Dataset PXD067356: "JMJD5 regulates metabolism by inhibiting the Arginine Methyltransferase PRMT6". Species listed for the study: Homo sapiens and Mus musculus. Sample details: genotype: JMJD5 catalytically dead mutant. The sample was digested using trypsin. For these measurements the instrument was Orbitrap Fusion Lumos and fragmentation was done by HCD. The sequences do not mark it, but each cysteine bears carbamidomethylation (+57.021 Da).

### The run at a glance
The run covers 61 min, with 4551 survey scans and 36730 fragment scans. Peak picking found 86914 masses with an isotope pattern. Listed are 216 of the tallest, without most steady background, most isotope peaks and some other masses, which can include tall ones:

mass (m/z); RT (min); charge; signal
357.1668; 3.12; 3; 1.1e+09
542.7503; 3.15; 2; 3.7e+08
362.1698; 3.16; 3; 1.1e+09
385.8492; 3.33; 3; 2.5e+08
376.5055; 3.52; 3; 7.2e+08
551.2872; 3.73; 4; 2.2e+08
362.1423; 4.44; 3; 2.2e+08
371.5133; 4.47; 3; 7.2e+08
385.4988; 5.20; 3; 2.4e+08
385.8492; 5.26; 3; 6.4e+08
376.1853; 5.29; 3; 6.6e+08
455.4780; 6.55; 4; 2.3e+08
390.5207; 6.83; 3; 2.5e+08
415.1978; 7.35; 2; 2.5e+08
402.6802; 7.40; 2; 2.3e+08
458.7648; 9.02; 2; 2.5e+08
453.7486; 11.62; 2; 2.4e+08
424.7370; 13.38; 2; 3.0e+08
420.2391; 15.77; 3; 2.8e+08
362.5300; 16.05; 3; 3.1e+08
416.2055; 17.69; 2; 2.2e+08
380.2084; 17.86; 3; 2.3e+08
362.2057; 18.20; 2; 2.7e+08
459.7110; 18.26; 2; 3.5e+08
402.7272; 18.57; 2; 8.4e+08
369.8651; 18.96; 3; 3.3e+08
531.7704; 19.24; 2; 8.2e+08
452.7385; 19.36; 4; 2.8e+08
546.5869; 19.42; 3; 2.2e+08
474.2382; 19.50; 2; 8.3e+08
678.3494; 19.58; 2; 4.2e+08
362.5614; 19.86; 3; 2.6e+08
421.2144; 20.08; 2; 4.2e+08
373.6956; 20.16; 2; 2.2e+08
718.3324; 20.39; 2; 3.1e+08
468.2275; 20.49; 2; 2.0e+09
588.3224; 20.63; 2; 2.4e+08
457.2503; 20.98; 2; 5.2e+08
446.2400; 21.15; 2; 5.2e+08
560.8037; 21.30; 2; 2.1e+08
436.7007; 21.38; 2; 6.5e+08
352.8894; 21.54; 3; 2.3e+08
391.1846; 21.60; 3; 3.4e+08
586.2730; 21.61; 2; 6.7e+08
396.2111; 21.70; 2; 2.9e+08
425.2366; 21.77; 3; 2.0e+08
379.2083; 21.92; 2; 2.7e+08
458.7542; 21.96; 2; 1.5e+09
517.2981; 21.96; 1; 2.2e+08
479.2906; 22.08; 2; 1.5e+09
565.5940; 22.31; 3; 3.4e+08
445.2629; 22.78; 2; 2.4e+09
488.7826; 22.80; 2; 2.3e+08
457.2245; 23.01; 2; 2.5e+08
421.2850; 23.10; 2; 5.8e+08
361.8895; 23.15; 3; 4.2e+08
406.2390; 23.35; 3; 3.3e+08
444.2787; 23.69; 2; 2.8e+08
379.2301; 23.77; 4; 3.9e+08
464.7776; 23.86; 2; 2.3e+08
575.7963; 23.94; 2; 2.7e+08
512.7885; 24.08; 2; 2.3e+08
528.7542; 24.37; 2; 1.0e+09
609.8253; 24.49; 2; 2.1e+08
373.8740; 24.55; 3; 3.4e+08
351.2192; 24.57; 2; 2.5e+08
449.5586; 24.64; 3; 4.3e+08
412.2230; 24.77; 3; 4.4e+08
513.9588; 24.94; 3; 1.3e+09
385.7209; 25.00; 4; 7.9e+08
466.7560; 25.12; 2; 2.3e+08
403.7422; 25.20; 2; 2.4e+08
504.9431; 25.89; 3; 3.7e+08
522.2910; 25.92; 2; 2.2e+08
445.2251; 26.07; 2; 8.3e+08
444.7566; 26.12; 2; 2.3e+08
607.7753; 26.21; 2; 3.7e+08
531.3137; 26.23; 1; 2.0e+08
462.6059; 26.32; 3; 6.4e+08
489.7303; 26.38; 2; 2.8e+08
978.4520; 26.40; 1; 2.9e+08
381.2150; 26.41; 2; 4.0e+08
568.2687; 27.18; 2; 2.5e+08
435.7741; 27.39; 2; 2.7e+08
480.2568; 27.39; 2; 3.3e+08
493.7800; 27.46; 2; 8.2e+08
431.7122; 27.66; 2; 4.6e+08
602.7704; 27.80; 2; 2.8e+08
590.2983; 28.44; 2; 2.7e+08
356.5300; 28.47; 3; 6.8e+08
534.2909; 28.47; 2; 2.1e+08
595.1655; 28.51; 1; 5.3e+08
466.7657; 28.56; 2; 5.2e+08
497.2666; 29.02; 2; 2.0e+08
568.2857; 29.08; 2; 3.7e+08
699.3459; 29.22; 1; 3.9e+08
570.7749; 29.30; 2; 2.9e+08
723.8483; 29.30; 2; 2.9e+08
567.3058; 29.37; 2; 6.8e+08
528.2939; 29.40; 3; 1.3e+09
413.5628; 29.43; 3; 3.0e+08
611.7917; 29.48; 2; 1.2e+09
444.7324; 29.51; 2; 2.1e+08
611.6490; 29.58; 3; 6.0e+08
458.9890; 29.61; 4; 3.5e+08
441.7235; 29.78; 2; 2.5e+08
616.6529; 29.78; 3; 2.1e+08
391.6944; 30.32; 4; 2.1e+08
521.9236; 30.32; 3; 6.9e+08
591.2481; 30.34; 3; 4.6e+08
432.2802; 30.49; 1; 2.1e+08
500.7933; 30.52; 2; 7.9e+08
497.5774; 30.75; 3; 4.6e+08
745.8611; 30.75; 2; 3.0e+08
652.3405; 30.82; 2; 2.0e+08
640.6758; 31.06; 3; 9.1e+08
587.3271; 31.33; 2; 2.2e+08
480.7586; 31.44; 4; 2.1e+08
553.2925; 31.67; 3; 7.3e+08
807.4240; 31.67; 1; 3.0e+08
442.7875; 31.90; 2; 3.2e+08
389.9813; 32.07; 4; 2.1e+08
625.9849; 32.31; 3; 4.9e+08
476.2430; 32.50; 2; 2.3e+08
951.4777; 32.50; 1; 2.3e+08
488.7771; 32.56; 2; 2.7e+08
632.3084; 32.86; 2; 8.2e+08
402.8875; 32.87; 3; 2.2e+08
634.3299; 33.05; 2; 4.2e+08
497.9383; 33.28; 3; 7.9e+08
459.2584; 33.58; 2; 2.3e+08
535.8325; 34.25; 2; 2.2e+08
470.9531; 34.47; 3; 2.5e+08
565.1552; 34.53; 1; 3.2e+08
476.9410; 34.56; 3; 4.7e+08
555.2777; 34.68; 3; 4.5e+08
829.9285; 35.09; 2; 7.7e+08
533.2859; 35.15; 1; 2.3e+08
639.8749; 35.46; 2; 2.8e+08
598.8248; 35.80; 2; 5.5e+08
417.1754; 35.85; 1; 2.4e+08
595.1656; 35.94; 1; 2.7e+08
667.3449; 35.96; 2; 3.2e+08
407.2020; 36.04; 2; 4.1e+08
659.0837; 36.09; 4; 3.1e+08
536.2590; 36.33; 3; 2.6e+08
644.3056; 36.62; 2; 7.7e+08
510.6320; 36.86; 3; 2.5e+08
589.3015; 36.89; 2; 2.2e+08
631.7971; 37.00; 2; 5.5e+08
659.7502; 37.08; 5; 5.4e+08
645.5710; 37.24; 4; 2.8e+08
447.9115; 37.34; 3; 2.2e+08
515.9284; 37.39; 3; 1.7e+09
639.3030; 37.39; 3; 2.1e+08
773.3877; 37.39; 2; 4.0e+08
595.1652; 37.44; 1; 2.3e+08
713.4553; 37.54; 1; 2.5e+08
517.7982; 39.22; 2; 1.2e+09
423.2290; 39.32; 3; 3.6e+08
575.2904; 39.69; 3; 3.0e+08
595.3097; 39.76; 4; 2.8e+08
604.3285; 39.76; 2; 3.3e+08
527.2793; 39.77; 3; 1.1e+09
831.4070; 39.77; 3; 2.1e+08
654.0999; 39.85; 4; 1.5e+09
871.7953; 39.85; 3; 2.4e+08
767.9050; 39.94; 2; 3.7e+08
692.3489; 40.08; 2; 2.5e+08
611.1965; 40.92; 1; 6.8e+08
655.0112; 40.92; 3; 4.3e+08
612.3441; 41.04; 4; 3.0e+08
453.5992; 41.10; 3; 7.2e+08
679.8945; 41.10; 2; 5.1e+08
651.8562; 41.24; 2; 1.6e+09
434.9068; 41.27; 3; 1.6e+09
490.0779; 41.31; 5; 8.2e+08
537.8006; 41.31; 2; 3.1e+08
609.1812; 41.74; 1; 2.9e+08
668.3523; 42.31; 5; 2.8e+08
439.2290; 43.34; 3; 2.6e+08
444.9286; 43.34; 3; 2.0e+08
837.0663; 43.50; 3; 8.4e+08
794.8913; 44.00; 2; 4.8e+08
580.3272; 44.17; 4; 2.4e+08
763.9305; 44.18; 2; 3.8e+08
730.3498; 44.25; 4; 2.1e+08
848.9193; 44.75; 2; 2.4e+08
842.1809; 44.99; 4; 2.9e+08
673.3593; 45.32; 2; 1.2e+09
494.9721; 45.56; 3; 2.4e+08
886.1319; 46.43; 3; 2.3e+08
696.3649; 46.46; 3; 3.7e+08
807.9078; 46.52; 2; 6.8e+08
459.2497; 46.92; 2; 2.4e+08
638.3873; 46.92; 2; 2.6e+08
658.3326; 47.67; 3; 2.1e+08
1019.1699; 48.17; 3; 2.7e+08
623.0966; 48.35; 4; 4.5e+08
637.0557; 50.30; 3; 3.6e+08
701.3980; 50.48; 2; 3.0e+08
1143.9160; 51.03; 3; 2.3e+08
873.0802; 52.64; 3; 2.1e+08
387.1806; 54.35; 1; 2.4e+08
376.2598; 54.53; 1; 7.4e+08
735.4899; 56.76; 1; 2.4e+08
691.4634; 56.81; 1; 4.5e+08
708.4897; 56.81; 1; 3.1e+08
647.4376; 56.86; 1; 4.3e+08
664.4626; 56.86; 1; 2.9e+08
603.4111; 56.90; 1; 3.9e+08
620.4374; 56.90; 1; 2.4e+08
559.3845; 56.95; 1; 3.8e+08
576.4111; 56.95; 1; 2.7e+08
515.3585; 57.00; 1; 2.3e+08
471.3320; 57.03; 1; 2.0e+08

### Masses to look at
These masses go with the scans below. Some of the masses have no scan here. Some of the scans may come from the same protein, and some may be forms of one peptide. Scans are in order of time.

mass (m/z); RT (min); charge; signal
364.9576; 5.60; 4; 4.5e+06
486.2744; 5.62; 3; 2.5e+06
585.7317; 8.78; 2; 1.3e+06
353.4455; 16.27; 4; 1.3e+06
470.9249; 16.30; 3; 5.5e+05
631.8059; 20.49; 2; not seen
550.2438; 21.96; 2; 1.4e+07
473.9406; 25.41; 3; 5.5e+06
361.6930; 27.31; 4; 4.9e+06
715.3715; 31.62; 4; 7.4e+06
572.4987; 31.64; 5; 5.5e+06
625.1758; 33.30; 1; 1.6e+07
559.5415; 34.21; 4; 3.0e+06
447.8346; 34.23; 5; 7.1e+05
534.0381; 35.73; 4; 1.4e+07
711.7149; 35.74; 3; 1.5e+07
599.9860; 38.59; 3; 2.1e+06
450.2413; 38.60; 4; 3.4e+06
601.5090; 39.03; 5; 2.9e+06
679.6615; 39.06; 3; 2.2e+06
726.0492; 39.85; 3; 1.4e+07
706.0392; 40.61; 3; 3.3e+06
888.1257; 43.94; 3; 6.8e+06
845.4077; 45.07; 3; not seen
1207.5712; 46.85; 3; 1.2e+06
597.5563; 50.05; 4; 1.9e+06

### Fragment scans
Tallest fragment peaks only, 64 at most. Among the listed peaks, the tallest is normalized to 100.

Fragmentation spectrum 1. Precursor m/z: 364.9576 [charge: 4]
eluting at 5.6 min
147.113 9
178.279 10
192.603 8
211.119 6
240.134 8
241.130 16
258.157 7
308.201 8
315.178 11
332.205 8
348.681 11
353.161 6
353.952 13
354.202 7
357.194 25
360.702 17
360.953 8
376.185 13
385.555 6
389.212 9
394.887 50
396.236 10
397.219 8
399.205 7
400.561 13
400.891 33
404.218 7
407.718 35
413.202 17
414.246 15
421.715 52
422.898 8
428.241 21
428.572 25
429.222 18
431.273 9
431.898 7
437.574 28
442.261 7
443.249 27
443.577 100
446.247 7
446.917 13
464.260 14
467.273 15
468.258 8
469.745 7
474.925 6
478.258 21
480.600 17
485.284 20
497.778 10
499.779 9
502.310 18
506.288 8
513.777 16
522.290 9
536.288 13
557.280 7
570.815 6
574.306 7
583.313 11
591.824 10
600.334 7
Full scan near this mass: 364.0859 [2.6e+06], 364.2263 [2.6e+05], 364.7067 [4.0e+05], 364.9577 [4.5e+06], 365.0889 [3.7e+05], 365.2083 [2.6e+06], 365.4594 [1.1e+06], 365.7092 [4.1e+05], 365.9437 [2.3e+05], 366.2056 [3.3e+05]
Annotation: 147.113 y1 | 431.273 y3 | 502.310 y4 | 308.201 y5^2 | 600.334 y10^2 | 400.561 y10^3 | 258.157 b2 | 315.178 b3 | 429.222 b4 | 557.280 b5 | 357.194 b6^2 | 421.715 b7^2 | 478.258 b8^2 | 513.777 b9^2 | 591.824 b10^2 | 394.887 b10^3 | 437.574 b11^3 | 414.246 y3-NH3 | 485.284 y4-NH3 | 442.261 y7-NH3^2 | 506.288 y8-NH3^2 | 241.130 b2-NH3 | 348.681 b6-NH3^2 | 413.202 b7-NH3^2 | 469.745 b8-NH3^2 | 583.313 b10-NH3^2 | 360.702 precursor-NH3^4 | 360.953 precursor-NH3^4+i
Interpretation: TRGNQRELARQK (prob. 0.99)
Source protein: Small EDRK-rich factor 2 (SERF2, P84101)

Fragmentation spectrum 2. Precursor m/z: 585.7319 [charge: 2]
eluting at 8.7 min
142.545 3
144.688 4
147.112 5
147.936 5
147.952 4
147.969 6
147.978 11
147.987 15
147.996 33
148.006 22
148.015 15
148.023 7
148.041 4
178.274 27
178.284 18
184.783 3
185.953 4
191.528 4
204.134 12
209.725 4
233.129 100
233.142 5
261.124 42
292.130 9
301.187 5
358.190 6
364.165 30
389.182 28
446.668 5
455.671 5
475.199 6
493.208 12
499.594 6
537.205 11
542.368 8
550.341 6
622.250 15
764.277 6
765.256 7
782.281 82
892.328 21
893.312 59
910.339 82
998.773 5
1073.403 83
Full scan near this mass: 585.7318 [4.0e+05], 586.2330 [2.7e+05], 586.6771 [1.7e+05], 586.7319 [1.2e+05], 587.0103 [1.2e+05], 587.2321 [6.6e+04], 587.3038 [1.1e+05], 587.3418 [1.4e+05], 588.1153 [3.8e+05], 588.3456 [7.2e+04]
Annotation: 147.112 y1 | 204.134 y2 | 364.165 y3 | 493.208 y4 | 622.250 y5 | 782.281 y6 | 910.339 y7 | 455.671 y7^2 | 1073.403 y8 | 537.205 y8^2 | 261.124 b2 | 389.182 b3 | 475.199 y4-H2O | 764.277 y6-H2O | 765.256 y6-NH3 | 892.328 y7-H2O | 893.312 y7-NH3 | 446.668 y7-H2O^2 | 233.129 a2 | 292.130 internal YQ
Interpretation: PYQCEECGK (prob. 0.99)
Source protein: Zinc finger protein 195 (ZNF195, O14628) (or a close relative)

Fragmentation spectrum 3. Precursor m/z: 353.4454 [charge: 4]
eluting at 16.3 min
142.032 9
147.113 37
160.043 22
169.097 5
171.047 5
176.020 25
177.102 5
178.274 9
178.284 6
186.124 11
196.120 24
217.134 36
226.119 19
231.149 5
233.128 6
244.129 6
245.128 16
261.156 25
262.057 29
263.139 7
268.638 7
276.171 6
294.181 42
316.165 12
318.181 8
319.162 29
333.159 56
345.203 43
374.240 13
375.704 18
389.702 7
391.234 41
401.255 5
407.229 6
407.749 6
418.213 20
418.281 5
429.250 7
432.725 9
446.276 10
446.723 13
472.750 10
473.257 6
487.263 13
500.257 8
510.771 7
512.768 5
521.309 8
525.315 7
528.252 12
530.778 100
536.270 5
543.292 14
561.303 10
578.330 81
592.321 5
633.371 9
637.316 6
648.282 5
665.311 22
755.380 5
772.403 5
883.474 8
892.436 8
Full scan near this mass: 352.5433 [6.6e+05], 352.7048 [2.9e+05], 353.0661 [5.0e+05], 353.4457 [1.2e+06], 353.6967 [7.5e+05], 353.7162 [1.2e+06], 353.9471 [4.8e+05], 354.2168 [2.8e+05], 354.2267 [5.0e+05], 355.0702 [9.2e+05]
Annotation: 147.113 y1 | 294.181 y2 | 391.234 y3 | 196.120 y3^2 | 633.371 y6 | 536.270 b4 | 268.638 b4^2 | 665.311 b5 | 333.159 b5^2 | 389.702 b6^2 | 418.213 b7^2 | 892.436 b8 | 446.723 b8^2 | 510.771 b9^2 | 276.171 y2-H2O | 429.250 y8-H2O^2 | 648.282 b5-NH3 | 637.316 a5 | 528.252 internal QRNE
Interpretation: HQRNEIGGKPFK (prob. 0.99)
Source protein: Zinc finger protein 195 (ZNF195, O14628)

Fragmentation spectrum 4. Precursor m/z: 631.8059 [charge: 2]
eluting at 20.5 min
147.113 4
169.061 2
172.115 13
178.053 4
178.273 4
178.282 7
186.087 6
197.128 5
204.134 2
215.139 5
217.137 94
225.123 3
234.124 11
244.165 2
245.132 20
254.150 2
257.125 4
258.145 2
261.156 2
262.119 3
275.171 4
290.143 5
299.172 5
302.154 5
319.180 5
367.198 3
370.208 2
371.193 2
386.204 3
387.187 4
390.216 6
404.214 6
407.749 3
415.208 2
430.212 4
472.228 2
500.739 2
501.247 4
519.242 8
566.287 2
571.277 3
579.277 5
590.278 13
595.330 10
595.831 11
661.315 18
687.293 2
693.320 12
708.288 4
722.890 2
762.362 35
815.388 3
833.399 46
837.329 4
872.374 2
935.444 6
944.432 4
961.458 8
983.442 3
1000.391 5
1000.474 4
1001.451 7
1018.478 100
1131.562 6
Annotation: 147.113 y1 | 404.214 y3 | 519.242 y4 | 590.278 y5 | 661.315 y6 | 762.362 y7 | 833.399 y8 | 961.458 y9 | 1018.478 y10 | 1131.562 y11 | 566.287 y11^2 | 245.132 b2 | 302.154 b3 | 430.212 b4 | 501.247 b5 | 258.145 y2-H2O | 386.204 y3-H2O | 387.187 y3-NH3 | 815.388 y8-H2O | 944.432 y9-NH3 | 472.228 y9-H2O^2 | 1000.474 y10-H2O | 1001.451 y10-NH3 | 500.739 y10-H2O^2 | 217.137 a2 | 186.087 internal GQ | 257.125 internal GQA | 299.172 internal IGQ | 370.208 internal IGQA
Interpretation: MIGQATAADQEK (prob. 0.99)
Source protein: Protein AF1q (MLLT11, Q13015)

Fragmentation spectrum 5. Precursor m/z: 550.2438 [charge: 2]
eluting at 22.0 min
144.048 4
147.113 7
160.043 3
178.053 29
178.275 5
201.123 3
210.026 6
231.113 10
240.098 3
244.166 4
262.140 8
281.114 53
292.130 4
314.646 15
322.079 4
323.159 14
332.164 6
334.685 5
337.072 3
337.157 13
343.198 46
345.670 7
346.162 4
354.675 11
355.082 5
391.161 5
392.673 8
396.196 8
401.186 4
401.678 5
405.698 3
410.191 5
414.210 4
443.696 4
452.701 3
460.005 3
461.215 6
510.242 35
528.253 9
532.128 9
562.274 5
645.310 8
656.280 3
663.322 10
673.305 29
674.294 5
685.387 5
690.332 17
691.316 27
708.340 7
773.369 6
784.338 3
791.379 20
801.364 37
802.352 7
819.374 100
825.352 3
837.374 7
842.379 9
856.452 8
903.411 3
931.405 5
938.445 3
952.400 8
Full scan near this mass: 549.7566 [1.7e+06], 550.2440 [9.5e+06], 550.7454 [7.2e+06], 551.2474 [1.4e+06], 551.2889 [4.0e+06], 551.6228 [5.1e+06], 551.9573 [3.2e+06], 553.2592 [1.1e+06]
Annotation: 281.114 y2 | 842.379 y6 | 414.210 b3 | 528.253 b4 | 691.316 b5 | 346.162 b5^2 | 819.374 b6 | 410.191 b6^2 | 391.161 y3-H2O | 825.352 y6-NH3 | 240.098 b2-H2O | 396.196 b3-H2O | 510.242 b4-H2O | 673.305 b5-H2O | 674.294 b5-NH3 | 337.157 b5-H2O^2 | 801.364 b6-H2O | 802.352 b6-NH3 | 401.186 b6-H2O^2 | 401.678 b6-NH3^2 | 663.322 a5 | 791.379 a6 | 292.130 internal YQ | 562.274 internal QRNY
Interpretation: EQRNYQFD (prob. 0.98)
Source protein: Splicing factor 3A subunit 1 (SF3A1, Q15459)

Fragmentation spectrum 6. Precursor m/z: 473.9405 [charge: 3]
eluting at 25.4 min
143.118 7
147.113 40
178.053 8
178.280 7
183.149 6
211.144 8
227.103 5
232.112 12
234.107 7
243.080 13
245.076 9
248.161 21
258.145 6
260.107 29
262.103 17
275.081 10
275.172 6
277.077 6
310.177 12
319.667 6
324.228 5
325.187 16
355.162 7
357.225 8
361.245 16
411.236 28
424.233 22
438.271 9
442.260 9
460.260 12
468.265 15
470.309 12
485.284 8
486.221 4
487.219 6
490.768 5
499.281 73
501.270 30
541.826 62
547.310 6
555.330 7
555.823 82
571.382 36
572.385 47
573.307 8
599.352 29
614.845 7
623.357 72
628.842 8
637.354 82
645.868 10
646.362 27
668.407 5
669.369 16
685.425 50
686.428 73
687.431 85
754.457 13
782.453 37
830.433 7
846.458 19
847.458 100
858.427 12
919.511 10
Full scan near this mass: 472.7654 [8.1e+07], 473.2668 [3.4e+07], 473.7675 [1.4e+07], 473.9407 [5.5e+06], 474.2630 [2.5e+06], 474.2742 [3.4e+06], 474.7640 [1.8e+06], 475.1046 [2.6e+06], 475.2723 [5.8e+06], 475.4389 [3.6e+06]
Annotation: 147.113 y1 | 310.177 y2 | 411.236 y6^2 | 357.225 b3 | 470.309 b4 | 599.352 b5 | 442.260 b7^2 | 499.281 b8^2 | 555.823 b9^2 | 637.354 b10^2 | 623.357 y10-H2O^2 | 490.768 b8-NH3^2 | 547.310 b9-NH3^2 | 628.842 b10-NH3^2 | 468.265 precursor-NH3^3
Interpretation: RLSLEQRNLYK (prob. 0.99)
Source protein: Zinc finger protein 589 (ZNF589, Q86UQ0)

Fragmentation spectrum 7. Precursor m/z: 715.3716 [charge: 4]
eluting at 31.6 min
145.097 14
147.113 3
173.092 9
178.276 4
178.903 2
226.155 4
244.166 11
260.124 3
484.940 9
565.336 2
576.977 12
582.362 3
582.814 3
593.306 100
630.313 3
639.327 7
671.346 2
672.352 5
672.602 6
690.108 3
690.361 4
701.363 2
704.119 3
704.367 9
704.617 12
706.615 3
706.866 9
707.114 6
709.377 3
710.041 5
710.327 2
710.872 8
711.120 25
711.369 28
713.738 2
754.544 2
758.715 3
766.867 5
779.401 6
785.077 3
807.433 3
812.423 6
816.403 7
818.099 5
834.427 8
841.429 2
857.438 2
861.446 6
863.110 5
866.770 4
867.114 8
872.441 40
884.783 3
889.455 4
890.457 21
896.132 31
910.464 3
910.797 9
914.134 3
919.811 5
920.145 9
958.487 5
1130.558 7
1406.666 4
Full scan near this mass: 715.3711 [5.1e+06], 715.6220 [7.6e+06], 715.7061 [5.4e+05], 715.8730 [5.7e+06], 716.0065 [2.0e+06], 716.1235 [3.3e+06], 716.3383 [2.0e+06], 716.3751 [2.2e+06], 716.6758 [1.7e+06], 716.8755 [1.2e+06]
Annotation: 147.113 y1 | 244.166 y2 | 484.940 y12^3 | 576.977 y14^3 | 671.346 y17^3 | 785.077 y20^3 | 818.099 y21^3 | 867.114 y22^3 | 896.132 y23^3 | 672.352 y23^4 | 919.811 y24^3 | 690.108 y24^4 | 173.092 b2 | 260.124 b3 | 1130.558 b11 | 1406.666 b13 | 758.715 b20^3 | 834.427 b22^3 | 872.441 b23^3 | 226.155 y2-H2O | 630.313 b12-H2O^2 | 145.097 a2 | 710.872 precursor-H2O^4 | 711.120 precursor-NH3^4 | 672.602 y23^4+i | 690.361 y24^4+i | 711.369 precursor-NH3^4+i | 920.145 y24^3+i
Interpretation: TASFVARNGPEFEARIRQNEINNPK (prob. 0.99)
Source protein: Splicing factor 3A subunit 1 (SF3A1, Q15459)

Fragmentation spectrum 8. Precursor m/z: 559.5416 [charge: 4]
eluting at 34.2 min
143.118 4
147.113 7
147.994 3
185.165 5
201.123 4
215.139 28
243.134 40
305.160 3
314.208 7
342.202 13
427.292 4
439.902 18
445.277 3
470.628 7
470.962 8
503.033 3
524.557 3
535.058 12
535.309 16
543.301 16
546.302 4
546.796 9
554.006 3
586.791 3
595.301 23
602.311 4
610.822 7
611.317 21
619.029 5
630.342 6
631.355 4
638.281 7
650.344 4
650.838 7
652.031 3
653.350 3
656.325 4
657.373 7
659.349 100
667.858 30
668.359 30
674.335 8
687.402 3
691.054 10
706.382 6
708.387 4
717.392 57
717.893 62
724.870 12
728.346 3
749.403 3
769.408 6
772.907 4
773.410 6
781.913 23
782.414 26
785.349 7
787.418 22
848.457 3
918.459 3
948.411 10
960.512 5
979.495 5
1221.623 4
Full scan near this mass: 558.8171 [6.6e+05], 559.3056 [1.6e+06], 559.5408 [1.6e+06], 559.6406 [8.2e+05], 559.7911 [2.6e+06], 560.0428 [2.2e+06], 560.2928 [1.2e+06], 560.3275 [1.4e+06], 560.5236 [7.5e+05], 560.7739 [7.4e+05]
Annotation: 147.113 y1 | 546.302 y8^2 | 610.822 y9^2 | 659.349 y10^2 | 439.902 y10^3 | 724.870 y11^2 | 674.335 b6 | 787.418 b7 | 918.459 b8 | 602.311 y9-NH3^2 | 650.344 y10-H2O^2 | 650.838 y10-NH3^2 | 656.325 b6-H2O | 769.408 b7-H2O | 979.495 b16-NH3^2
Interpretation: LKTEDSLMPEEEFLRRNK (prob. 0.90)
Source protein: Splicing factor 3A subunit 1 (SF3A1, Q15459)

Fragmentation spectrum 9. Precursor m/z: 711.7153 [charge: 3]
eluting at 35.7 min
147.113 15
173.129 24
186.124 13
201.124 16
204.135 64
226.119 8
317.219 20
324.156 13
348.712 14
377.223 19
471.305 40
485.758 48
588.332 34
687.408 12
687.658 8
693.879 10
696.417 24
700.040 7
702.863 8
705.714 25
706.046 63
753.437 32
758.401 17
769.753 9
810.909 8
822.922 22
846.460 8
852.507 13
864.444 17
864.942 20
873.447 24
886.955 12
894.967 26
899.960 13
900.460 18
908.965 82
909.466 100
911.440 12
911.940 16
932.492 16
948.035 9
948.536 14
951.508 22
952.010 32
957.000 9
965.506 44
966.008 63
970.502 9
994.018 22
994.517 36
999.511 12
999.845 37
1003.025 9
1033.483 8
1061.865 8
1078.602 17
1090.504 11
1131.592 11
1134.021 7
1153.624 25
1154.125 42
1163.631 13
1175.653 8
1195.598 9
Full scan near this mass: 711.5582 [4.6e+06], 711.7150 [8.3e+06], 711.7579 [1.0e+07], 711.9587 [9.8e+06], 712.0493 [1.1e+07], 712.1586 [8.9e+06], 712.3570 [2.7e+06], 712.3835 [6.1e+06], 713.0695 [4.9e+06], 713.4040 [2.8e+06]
Annotation: 147.113 y1 | 204.135 y2 | 317.219 y3 | 846.460 y8 | 1163.631 y11 | 970.502 b8 | 485.758 b8^2 | 693.879 b12^2 | 758.401 b13^2 | 822.922 b14^2 | 873.447 b15^2 | 908.965 b16^2 | 965.506 b17^2 | 994.018 b18^2 | 186.124 y2-H2O | 864.444 b15-H2O^2 | 899.960 b16-H2O^2 | 900.460 b16-NH3^2 | 957.000 b17-NH3^2 | 705.714 precursor-H2O^3 | 706.046 precursor-NH3^3 | 864.942 b15-H2O^2+i | 909.466 b16^2+i | 966.008 b17^2+i | 994.517 b18^2+i
Interpretation: QLAERRTDIFGVEETAIGK (prob. 0.99)
Source protein: Splicing factor 3A subunit 1 (SF3A1, Q15459)
Likely also present: LSGGGGESDGFFHPEGQPQRLPQPPEVGPQPARK, charge 5, m/z 711.56; its peaks: 201.124 b2 | 471.305 y4 | 696.417 y6 | 753.437 y7 | 852.507 y8 | 1078.602 y10 | 1175.653 y11

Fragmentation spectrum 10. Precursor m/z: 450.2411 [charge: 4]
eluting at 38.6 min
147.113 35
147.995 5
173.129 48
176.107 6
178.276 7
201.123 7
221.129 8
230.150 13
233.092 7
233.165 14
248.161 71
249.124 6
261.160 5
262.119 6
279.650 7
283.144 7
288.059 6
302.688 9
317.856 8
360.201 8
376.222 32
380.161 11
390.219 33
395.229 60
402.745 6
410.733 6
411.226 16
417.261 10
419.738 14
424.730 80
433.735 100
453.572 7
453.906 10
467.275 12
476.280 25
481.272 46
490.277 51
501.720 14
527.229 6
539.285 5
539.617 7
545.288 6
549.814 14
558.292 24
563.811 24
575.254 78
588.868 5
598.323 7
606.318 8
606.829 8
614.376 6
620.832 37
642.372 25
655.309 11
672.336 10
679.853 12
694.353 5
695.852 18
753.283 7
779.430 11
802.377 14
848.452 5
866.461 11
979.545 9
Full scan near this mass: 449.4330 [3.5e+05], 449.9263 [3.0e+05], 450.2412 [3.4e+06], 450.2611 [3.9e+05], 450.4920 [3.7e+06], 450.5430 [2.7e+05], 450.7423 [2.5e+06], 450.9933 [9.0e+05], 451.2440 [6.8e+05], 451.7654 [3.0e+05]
Annotation: 147.113 y1 | 248.161 y2 | 395.229 y3 | 558.292 y4 | 279.650 y4^2 | 672.336 y5 | 261.160 b2 | 417.261 b3 | 642.372 b5 | 779.430 b6 | 390.219 b6^2 | 866.461 b7 | 433.735 b7^2 | 979.545 b8 | 490.277 b8^2 | 563.811 b9^2 | 620.832 b10^2 | 230.150 y2-H2O | 655.309 y5-NH3 | 802.377 y6-NH3 | 848.452 b7-H2O | 424.730 b7-H2O^2 | 481.272 b8-H2O^2 | 233.165 a2 | 614.376 a5 | 173.129 internal SL-CO | 201.123 internal SL | 221.129 internal FT-CO | 249.124 internal FT | 262.119 internal FN
Interpretation: FLRPQHSLFNYFTK (prob. 0.99)
Source protein: Splicing factor 3A subunit 1 (SF3A1, Q15459)

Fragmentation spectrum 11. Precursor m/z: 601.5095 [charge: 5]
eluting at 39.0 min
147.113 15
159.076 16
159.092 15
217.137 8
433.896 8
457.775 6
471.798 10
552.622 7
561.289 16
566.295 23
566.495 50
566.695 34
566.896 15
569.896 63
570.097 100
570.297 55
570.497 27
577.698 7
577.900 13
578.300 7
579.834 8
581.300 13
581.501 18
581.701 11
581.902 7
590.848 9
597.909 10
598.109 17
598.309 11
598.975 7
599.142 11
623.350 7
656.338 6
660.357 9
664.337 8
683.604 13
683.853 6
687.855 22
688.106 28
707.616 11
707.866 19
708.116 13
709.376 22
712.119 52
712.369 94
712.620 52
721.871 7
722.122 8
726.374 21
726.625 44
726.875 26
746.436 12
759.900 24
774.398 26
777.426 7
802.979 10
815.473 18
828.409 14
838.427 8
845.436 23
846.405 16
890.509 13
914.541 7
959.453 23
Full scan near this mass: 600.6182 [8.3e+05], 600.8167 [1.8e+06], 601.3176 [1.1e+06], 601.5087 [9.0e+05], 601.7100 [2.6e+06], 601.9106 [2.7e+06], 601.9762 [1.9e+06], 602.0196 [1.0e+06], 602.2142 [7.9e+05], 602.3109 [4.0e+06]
Annotation: 147.113 y1 | 471.798 y7^2 | 623.350 y10^2 | 709.376 y12^2 | 759.900 y13^2 | 552.622 y14^3 | 569.896 y24^5 | 581.300 y25^5 | 159.076 b2 | 597.909 precursor-H2O^5 | 598.109 precursor-NH3^5 | 159.092 imm. W | 570.097 y24^5+i | 570.297 y24^5+2i | 570.497 y24^5+3i | 581.501 y25^5+i | 581.701 y25^5+2i | 581.902 y25^5+3i | 598.309 precursor-NH3^5+i
Interpretation: TGPGEHLRNSLWHTGDTSDQVRLLWK (prob. 0.90)
Source protein: Thrombospondin-4 (THBS4, P35443)

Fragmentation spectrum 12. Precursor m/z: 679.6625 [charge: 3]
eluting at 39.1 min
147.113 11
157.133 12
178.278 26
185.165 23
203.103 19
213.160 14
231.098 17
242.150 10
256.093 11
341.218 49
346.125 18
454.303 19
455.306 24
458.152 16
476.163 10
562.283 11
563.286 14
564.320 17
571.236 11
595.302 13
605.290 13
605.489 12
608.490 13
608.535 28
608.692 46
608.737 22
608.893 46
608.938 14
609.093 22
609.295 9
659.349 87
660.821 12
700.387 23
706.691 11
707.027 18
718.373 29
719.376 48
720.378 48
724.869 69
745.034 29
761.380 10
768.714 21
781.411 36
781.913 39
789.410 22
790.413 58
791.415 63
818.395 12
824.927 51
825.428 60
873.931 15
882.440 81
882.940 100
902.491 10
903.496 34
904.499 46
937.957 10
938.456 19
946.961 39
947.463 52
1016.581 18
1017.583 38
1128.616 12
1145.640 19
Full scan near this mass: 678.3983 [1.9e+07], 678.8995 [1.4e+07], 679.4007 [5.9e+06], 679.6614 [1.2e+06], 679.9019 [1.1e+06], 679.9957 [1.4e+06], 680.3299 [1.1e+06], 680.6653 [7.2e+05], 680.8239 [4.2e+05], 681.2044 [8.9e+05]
Annotation: 147.113 y1 | 659.349 y10^2 | 724.869 y11^2 | 781.411 y12^2 | 824.927 y13^2 | 882.440 y14^2 | 946.961 y15^2 | 476.163 b4 | 873.931 y14-NH3^2 | 937.957 y15-H2O^2 | 938.456 y15-NH3^2 | 256.093 b2-H2O | 458.152 b4-H2O | 571.236 b5-H2O | 781.913 y12^2+i | 825.428 y13^2+i | 882.940 y14^2+i | 947.463 y15^2+i
Interpretation: (+43.01)-TEDSLMPEEEFLRRNK (prob. 0.40)
Source protein: Splicing factor 3A subunit 1 (SF3A1, Q15459), if the peptide is right

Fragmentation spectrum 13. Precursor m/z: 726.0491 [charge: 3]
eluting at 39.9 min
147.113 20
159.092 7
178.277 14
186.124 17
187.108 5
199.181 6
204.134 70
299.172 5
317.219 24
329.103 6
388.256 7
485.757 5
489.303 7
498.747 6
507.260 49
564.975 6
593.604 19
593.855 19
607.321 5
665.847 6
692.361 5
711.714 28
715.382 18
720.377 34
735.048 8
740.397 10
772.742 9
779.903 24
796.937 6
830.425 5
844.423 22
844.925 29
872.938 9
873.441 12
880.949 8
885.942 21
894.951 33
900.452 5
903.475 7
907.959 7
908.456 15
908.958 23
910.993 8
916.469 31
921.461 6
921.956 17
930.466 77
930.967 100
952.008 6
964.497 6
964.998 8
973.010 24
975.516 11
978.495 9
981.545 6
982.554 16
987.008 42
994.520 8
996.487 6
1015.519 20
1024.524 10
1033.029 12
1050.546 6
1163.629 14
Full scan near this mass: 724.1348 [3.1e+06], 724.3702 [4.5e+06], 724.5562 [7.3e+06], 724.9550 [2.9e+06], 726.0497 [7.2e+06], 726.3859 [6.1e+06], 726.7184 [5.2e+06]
Relative to scan 9, the neutral mass is about 43.00 Da heavier. Shared peaks include that scan's y1, y2, y3 and y11. Moved by the same mass, divided by the ion's charge: that scan's b8^2 to 507.260, b12^2 to 715.382, b13^2 to 779.903, b14^2 to 844.423, b15^2 to 894.951.
Annotation: 147.113 y1 | 204.134 y2 | 317.219 y3 | 388.256 y4 | 489.303 y5 | 903.475 y9 | 1050.546 y10 | 1163.629 y11 | 507.260 b8^2 | 665.847 b11^2 | 715.382 b12^2 | 779.903 b13^2 | 844.423 b14^2 | 894.951 b15^2 | 930.466 b16^2 | 987.008 b17^2 | 1015.519 b18^2 | 186.124 y2-H2O | 187.108 y2-NH3 | 994.520 y18-NH3^2 | 996.487 b8-NH3 | 498.747 b8-NH3^2 | 885.942 b15-H2O^2 | 921.461 b16-H2O^2 | 921.956 b16-NH3^2 | 978.495 b17-NH3^2 | 720.377 precursor-NH3^3 | 844.925 b14^2+i | 930.967 b16^2+i
Interpretation: (+43.01)-QLAERRTDIFGVEETAIGK (prob. 0.60)
Source protein: Splicing factor 3A subunit 1 (SF3A1, Q15459), if the peptide is right

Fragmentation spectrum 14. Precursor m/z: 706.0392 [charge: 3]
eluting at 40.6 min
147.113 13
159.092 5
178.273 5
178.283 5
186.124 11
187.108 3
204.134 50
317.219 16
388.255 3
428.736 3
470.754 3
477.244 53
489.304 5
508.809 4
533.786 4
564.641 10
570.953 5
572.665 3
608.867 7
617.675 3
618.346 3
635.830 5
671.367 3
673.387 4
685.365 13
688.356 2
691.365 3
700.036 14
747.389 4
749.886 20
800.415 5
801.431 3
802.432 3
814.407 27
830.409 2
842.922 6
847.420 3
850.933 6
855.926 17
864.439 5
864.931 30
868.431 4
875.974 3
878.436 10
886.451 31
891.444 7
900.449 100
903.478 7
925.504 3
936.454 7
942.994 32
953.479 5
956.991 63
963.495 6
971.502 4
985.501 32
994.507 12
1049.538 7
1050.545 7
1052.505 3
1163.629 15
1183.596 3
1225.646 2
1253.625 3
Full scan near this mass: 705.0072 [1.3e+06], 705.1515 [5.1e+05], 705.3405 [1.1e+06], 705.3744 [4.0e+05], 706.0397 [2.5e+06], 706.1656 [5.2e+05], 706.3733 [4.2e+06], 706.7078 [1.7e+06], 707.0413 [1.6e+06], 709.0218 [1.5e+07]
Compared with scan 9, the neutral mass is about 17.03 Da lighter. The peaks in common include scan 9's y1, y2, y3 and y11. Shifted by that mass, divided by the ion's charge: that scan's b8 to 953.479, b8^2 to 477.244, b12^2 to 685.365, b13^2 to 749.886, b14^2 to 814.407.
Annotation: 147.113 y1 | 204.134 y2 | 317.219 y3 | 388.255 y4 | 489.304 y5 | 618.346 y6 | 747.389 y7 | 903.478 y9 | 1050.545 y10 | 1163.629 y11 | 953.479 b8 | 477.244 b8^2 | 533.786 b9^2 | 635.830 b11^2 | 685.365 b12^2 | 749.886 b13^2 | 814.407 b14^2 | 864.931 b15^2 | 900.449 b16^2 | 956.991 b17^2 | 985.501 b18^2 | 186.124 y2-H2O | 187.108 y2-NH3 | 886.451 y9-NH3 | 936.454 b8-NH3 | 1049.538 b9-NH3 | 1253.625 b11-NH3 | 855.926 b15-H2O^2 | 891.444 b16-H2O^2 | 700.036 precursor-H2O^3
Interpretation: (-17.03)-QLAERRTDIFGVEETAIGK (prob. 0.99)
Source protein: Splicing factor 3A subunit 1 (SF3A1, Q15459)

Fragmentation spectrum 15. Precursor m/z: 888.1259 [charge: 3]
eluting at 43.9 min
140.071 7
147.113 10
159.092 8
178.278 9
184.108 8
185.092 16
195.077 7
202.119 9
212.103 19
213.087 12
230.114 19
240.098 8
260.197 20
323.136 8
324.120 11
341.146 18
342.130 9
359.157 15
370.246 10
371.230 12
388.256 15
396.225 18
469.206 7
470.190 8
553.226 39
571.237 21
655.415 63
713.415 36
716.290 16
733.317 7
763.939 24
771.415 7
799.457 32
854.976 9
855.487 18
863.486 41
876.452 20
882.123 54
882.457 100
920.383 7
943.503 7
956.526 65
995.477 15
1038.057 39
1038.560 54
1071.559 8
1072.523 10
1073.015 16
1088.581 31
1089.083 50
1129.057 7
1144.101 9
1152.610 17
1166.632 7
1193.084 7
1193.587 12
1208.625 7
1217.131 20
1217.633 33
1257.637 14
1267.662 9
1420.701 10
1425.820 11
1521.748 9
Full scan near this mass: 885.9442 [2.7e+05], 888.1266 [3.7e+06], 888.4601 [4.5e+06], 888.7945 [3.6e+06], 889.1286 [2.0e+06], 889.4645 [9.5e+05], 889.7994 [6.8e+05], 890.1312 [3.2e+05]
Annotation: 147.113 y1 | 260.197 y2 | 388.256 y3 | 655.415 y6 | 855.487 y8 | 1425.820 y13 | 713.415 y13^2 | 763.939 y14^2 | 799.457 y15^2 | 863.486 y16^2 | 956.526 y17^2 | 1038.057 y18^2 | 1088.581 y19^2 | 1152.610 y20^2 | 1217.131 y21^2 | 1267.662 y22^2 | 230.114 b2 | 359.157 b3 | 370.246 y3-H2O | 371.230 y3-NH3 | 854.976 y16-NH3^2 | 1144.101 y20-NH3^2 | 1208.625 y21-NH3^2 | 212.103 b2-H2O | 213.087 b2-NH3 | 341.146 b3-H2O | 342.130 b3-NH3 | 469.206 b4-H2O | 470.190 b4-NH3 | 571.237 b5-NH3 | 733.317 b6-H2O | 920.383 b7-NH3 | 995.477 b17-H2O^2 | 1072.523 b19-H2O^2 | 1073.015 b19-NH3^2 | 1129.057 b20-H2O^2 | 1193.084 b21-H2O^2 | 1193.587 b21-NH3^2 | 202.119 a2 | 882.123 precursor-H2O^3 | 882.457 precursor-NH3^3 | 396.225 internal PGIQ | 159.092 imm. W | 1038.560 y18^2+i | 1089.083 y19^2+i | 1217.633 y21^2+i
Interpretation: QTEQTYWQATPFRAVAEPGIQLK (prob. 0.99)
Source protein: Thrombospondin-4 (THBS4, P35443)

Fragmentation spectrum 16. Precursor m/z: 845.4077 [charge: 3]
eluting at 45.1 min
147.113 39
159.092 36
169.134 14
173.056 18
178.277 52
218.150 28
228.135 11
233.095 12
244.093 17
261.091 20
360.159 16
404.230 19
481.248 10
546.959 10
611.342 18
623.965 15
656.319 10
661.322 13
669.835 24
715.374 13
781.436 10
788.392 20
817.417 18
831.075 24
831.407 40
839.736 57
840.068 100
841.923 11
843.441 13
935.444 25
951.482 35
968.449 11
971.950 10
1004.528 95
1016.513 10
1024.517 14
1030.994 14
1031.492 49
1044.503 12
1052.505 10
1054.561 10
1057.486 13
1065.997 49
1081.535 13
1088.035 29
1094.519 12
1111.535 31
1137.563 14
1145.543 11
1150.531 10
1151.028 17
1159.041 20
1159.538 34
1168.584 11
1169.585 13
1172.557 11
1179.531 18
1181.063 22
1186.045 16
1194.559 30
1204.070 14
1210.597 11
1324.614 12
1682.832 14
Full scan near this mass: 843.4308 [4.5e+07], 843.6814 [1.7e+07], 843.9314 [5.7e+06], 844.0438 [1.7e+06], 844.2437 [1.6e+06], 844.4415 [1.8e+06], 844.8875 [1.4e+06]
Annotation: 147.113 y1 | 218.150 y2 | 404.230 y3 | 1111.535 y8 | 1210.597 y9 | 669.835 y10^2 | 1024.517 y16^2 | 173.056 b1 | 244.093 b2 | 968.449 b8 | 1081.535 b9 | 1324.614 b11 | 1065.997 b17^2 | 1159.041 b18^2 | 1194.559 b19^2 | 1094.519 y8-NH3 | 661.322 y10-NH3^2 | 1137.563 y18-NH3^2 | 1179.531 b10-NH3 | 1057.486 b17-NH3^2 | 1150.531 b18-NH3^2 | 1186.045 b19-NH3^2 | 839.736 precursor-NH3^3 | 159.092 imm. W | 840.068 precursor-NH3^3+i | 1151.028 b18-NH3^2+i | 1159.538 b18^2+i
Interpretation: (+43.01)-EAENPREVLDQVCYRVEWAK (prob. 0.85)
Source protein: Splicing factor 3A subunit 1 (SF3A1, Q15459)

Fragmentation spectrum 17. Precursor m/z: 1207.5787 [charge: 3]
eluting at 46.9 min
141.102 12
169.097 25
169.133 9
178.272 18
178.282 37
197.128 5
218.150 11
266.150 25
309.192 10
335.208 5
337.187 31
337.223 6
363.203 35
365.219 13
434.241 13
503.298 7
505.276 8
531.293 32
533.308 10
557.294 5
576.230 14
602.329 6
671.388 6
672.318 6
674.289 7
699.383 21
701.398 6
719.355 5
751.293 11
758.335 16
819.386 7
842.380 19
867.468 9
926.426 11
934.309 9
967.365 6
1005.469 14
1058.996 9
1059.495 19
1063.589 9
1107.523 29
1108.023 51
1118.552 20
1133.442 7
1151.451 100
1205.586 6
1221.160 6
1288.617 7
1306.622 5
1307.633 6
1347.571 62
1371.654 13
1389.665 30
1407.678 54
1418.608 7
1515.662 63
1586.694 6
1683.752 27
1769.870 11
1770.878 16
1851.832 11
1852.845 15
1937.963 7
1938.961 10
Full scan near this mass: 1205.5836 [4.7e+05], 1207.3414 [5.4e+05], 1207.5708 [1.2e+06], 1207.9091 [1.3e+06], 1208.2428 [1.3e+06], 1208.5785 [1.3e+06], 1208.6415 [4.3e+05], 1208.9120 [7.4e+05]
Annotation: 218.150 y2 | 751.293 y6 | 967.365 y8 | 1151.451 y10 | 576.230 y10^2 | 1347.571 y12 | 674.289 y12^2 | 1418.608 y13 | 1515.662 y14 | 758.335 y14^2 | 1586.694 y15 | 1683.752 y16 | 842.380 y16^2 | 1851.832 y18 | 926.426 y18^2 | 1058.996 y21^2 | 1107.523 y22^2 | 557.294 b5 | 672.318 b6 | 819.386 b7 | 1005.469 b8 | 1118.552 b9 | 1205.586 b10 | 1306.622 b11 | 1407.678 b12 | 1769.870 b16 | 1937.963 b18 | 1133.442 y10-H2O | 1288.617 b11-H2O | 1389.665 b12-H2O | 141.102 internal PA-CO | 169.097 internal PA | 169.133 internal PV-CO | 197.128 internal PV | 266.150 internal PPA | 337.187 internal PAPA | 363.203 internal PPPA | 365.219 internal PAPV | 434.241 internal PPAPA | 505.276 internal PAPAPA | 531.293 internal PPPAPA | 533.308 internal PAPAPV | 1059.495 y21^2+i | 1108.023 y22^2+i | 1307.633 b11+i | 1770.878 b16+i | 1852.845 y18+i | 1938.961 b18+i
Interpretation: KAEDLDFWLSTTPPPAPAPAPAPVPSTDECEDAK (prob. 0.99)
Source protein: Isoform 2 of AP-3 complex subunit delta-1 (AP3D1, O14617-2)

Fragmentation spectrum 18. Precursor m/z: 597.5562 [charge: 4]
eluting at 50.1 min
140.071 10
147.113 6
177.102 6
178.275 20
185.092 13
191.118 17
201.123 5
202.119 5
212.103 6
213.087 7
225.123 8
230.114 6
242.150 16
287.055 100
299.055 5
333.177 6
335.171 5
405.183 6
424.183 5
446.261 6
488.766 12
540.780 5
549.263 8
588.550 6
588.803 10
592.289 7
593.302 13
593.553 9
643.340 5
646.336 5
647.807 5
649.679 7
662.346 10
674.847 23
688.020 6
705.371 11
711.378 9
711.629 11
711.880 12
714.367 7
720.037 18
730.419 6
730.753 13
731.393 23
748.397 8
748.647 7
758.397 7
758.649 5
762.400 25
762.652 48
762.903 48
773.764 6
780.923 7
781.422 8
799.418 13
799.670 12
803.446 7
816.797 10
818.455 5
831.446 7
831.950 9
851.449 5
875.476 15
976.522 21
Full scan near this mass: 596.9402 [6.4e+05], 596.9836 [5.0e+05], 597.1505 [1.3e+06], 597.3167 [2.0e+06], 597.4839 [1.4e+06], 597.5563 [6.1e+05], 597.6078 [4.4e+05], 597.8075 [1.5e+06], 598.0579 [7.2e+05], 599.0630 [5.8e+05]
Annotation: 147.113 y1 | 592.289 y4 | 705.371 y5 | 818.455 y6 | 875.476 y7 | 976.522 y8 | 488.766 y8^2 | 646.336 y11^2 | 674.847 y12^2 | 731.393 y13^2 | 780.923 y14^2 | 831.446 y15^2 | 720.037 y19^3 | 230.114 b2 | 212.103 b2-H2O | 213.087 b2-NH3 | 424.183 b4-H2O | 405.183 b7-H2O^2 | 647.807 b12-H2O^2 | 202.119 a2 | 593.302 precursor-NH3^4 | 593.553 precursor-NH3^4+i | 781.422 y14^2+i | 831.950 y15^2+i
Interpretation: QTPDFHTVIGDTVTGLLERCK (prob. 0.99)
Source protein: Nucleolar protein 11 (NOL11, Q9H8H0)

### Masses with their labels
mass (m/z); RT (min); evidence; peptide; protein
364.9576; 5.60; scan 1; TRGNQRELARQK; SERF2
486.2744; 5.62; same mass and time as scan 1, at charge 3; TRGNQRELARQK; SERF2
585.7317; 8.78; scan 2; PYQCEECGK; ZNF195 (or a close relative)
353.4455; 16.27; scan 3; HQRNEIGGKPFK; ZNF195
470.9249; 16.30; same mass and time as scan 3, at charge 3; HQRNEIGGKPFK; ZNF195
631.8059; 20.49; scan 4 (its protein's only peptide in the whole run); MIGQATAADQEK; MLLT11 (rests on one peptide)
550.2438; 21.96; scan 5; EQRNYQFD; SF3A1
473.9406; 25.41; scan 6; RLSLEQRNLYK; ZNF589
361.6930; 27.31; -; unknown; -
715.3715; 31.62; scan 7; TASFVARNGPEFEARIRQNEINNPK; SF3A1
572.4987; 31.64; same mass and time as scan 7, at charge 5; TASFVARNGPEFEARIRQNEINNPK; SF3A1
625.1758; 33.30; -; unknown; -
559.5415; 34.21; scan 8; LKTEDSLMPEEEFLRRNK; SF3A1
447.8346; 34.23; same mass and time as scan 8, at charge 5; LKTEDSLMPEEEFLRRNK; SF3A1
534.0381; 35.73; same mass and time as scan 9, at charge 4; QLAERRTDIFGVEETAIGK; SF3A1
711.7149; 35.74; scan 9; QLAERRTDIFGVEETAIGK; SF3A1
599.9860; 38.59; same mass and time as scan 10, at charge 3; FLRPQHSLFNYFTK; SF3A1
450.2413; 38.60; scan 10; FLRPQHSLFNYFTK; SF3A1
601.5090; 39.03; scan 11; TGPGEHLRNSLWHTGDTSDQVRLLWK; THBS4
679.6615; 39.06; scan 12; (+43.01)-TEDSLMPEEEFLRRNK (only a guess); SF3A1, if the peptide is right
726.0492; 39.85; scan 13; (+43.01)-QLAERRTDIFGVEETAIGK (uncertain); SF3A1, if the peptide is right
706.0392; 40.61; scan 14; (-17.03)-QLAERRTDIFGVEETAIGK; SF3A1
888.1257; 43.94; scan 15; QTEQTYWQATPFRAVAEPGIQLK; THBS4
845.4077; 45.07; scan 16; (+43.01)-EAENPREVLDQVCYRVEWAK; SF3A1
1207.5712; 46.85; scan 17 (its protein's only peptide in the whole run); KAEDLDFWLSTTPPPAPAPAPAPVPSTDECEDAK; AP3D1 (rests on one peptide)
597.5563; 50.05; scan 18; QTPDFHTVIGDTVTGLLERCK; NOL11

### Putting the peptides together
- Scans 2 and 3: 2 peptides of Zinc finger protein 195 (ZNF195, O14628). These scans cover residues 400-411 and 465-473 of its 629 residues. 1 of the peptides could also come from a close relative.
- Scans 5, 7, 8, 9, 10, 14 and 16: 6 peptides of Splicing factor 3A subunit 1 (SF3A1, Q15459). These scans cover residues 56-80, 189-210, 232-251, 468-486 and 685-702 of its 793 residues. Scans 12 and 13 may belong here too.
- Scans 11 and 15: 2 peptides of Thrombospondin-4 (THBS4, P35443). These scans cover residues 815-837 and 843-868 of its 961 residues.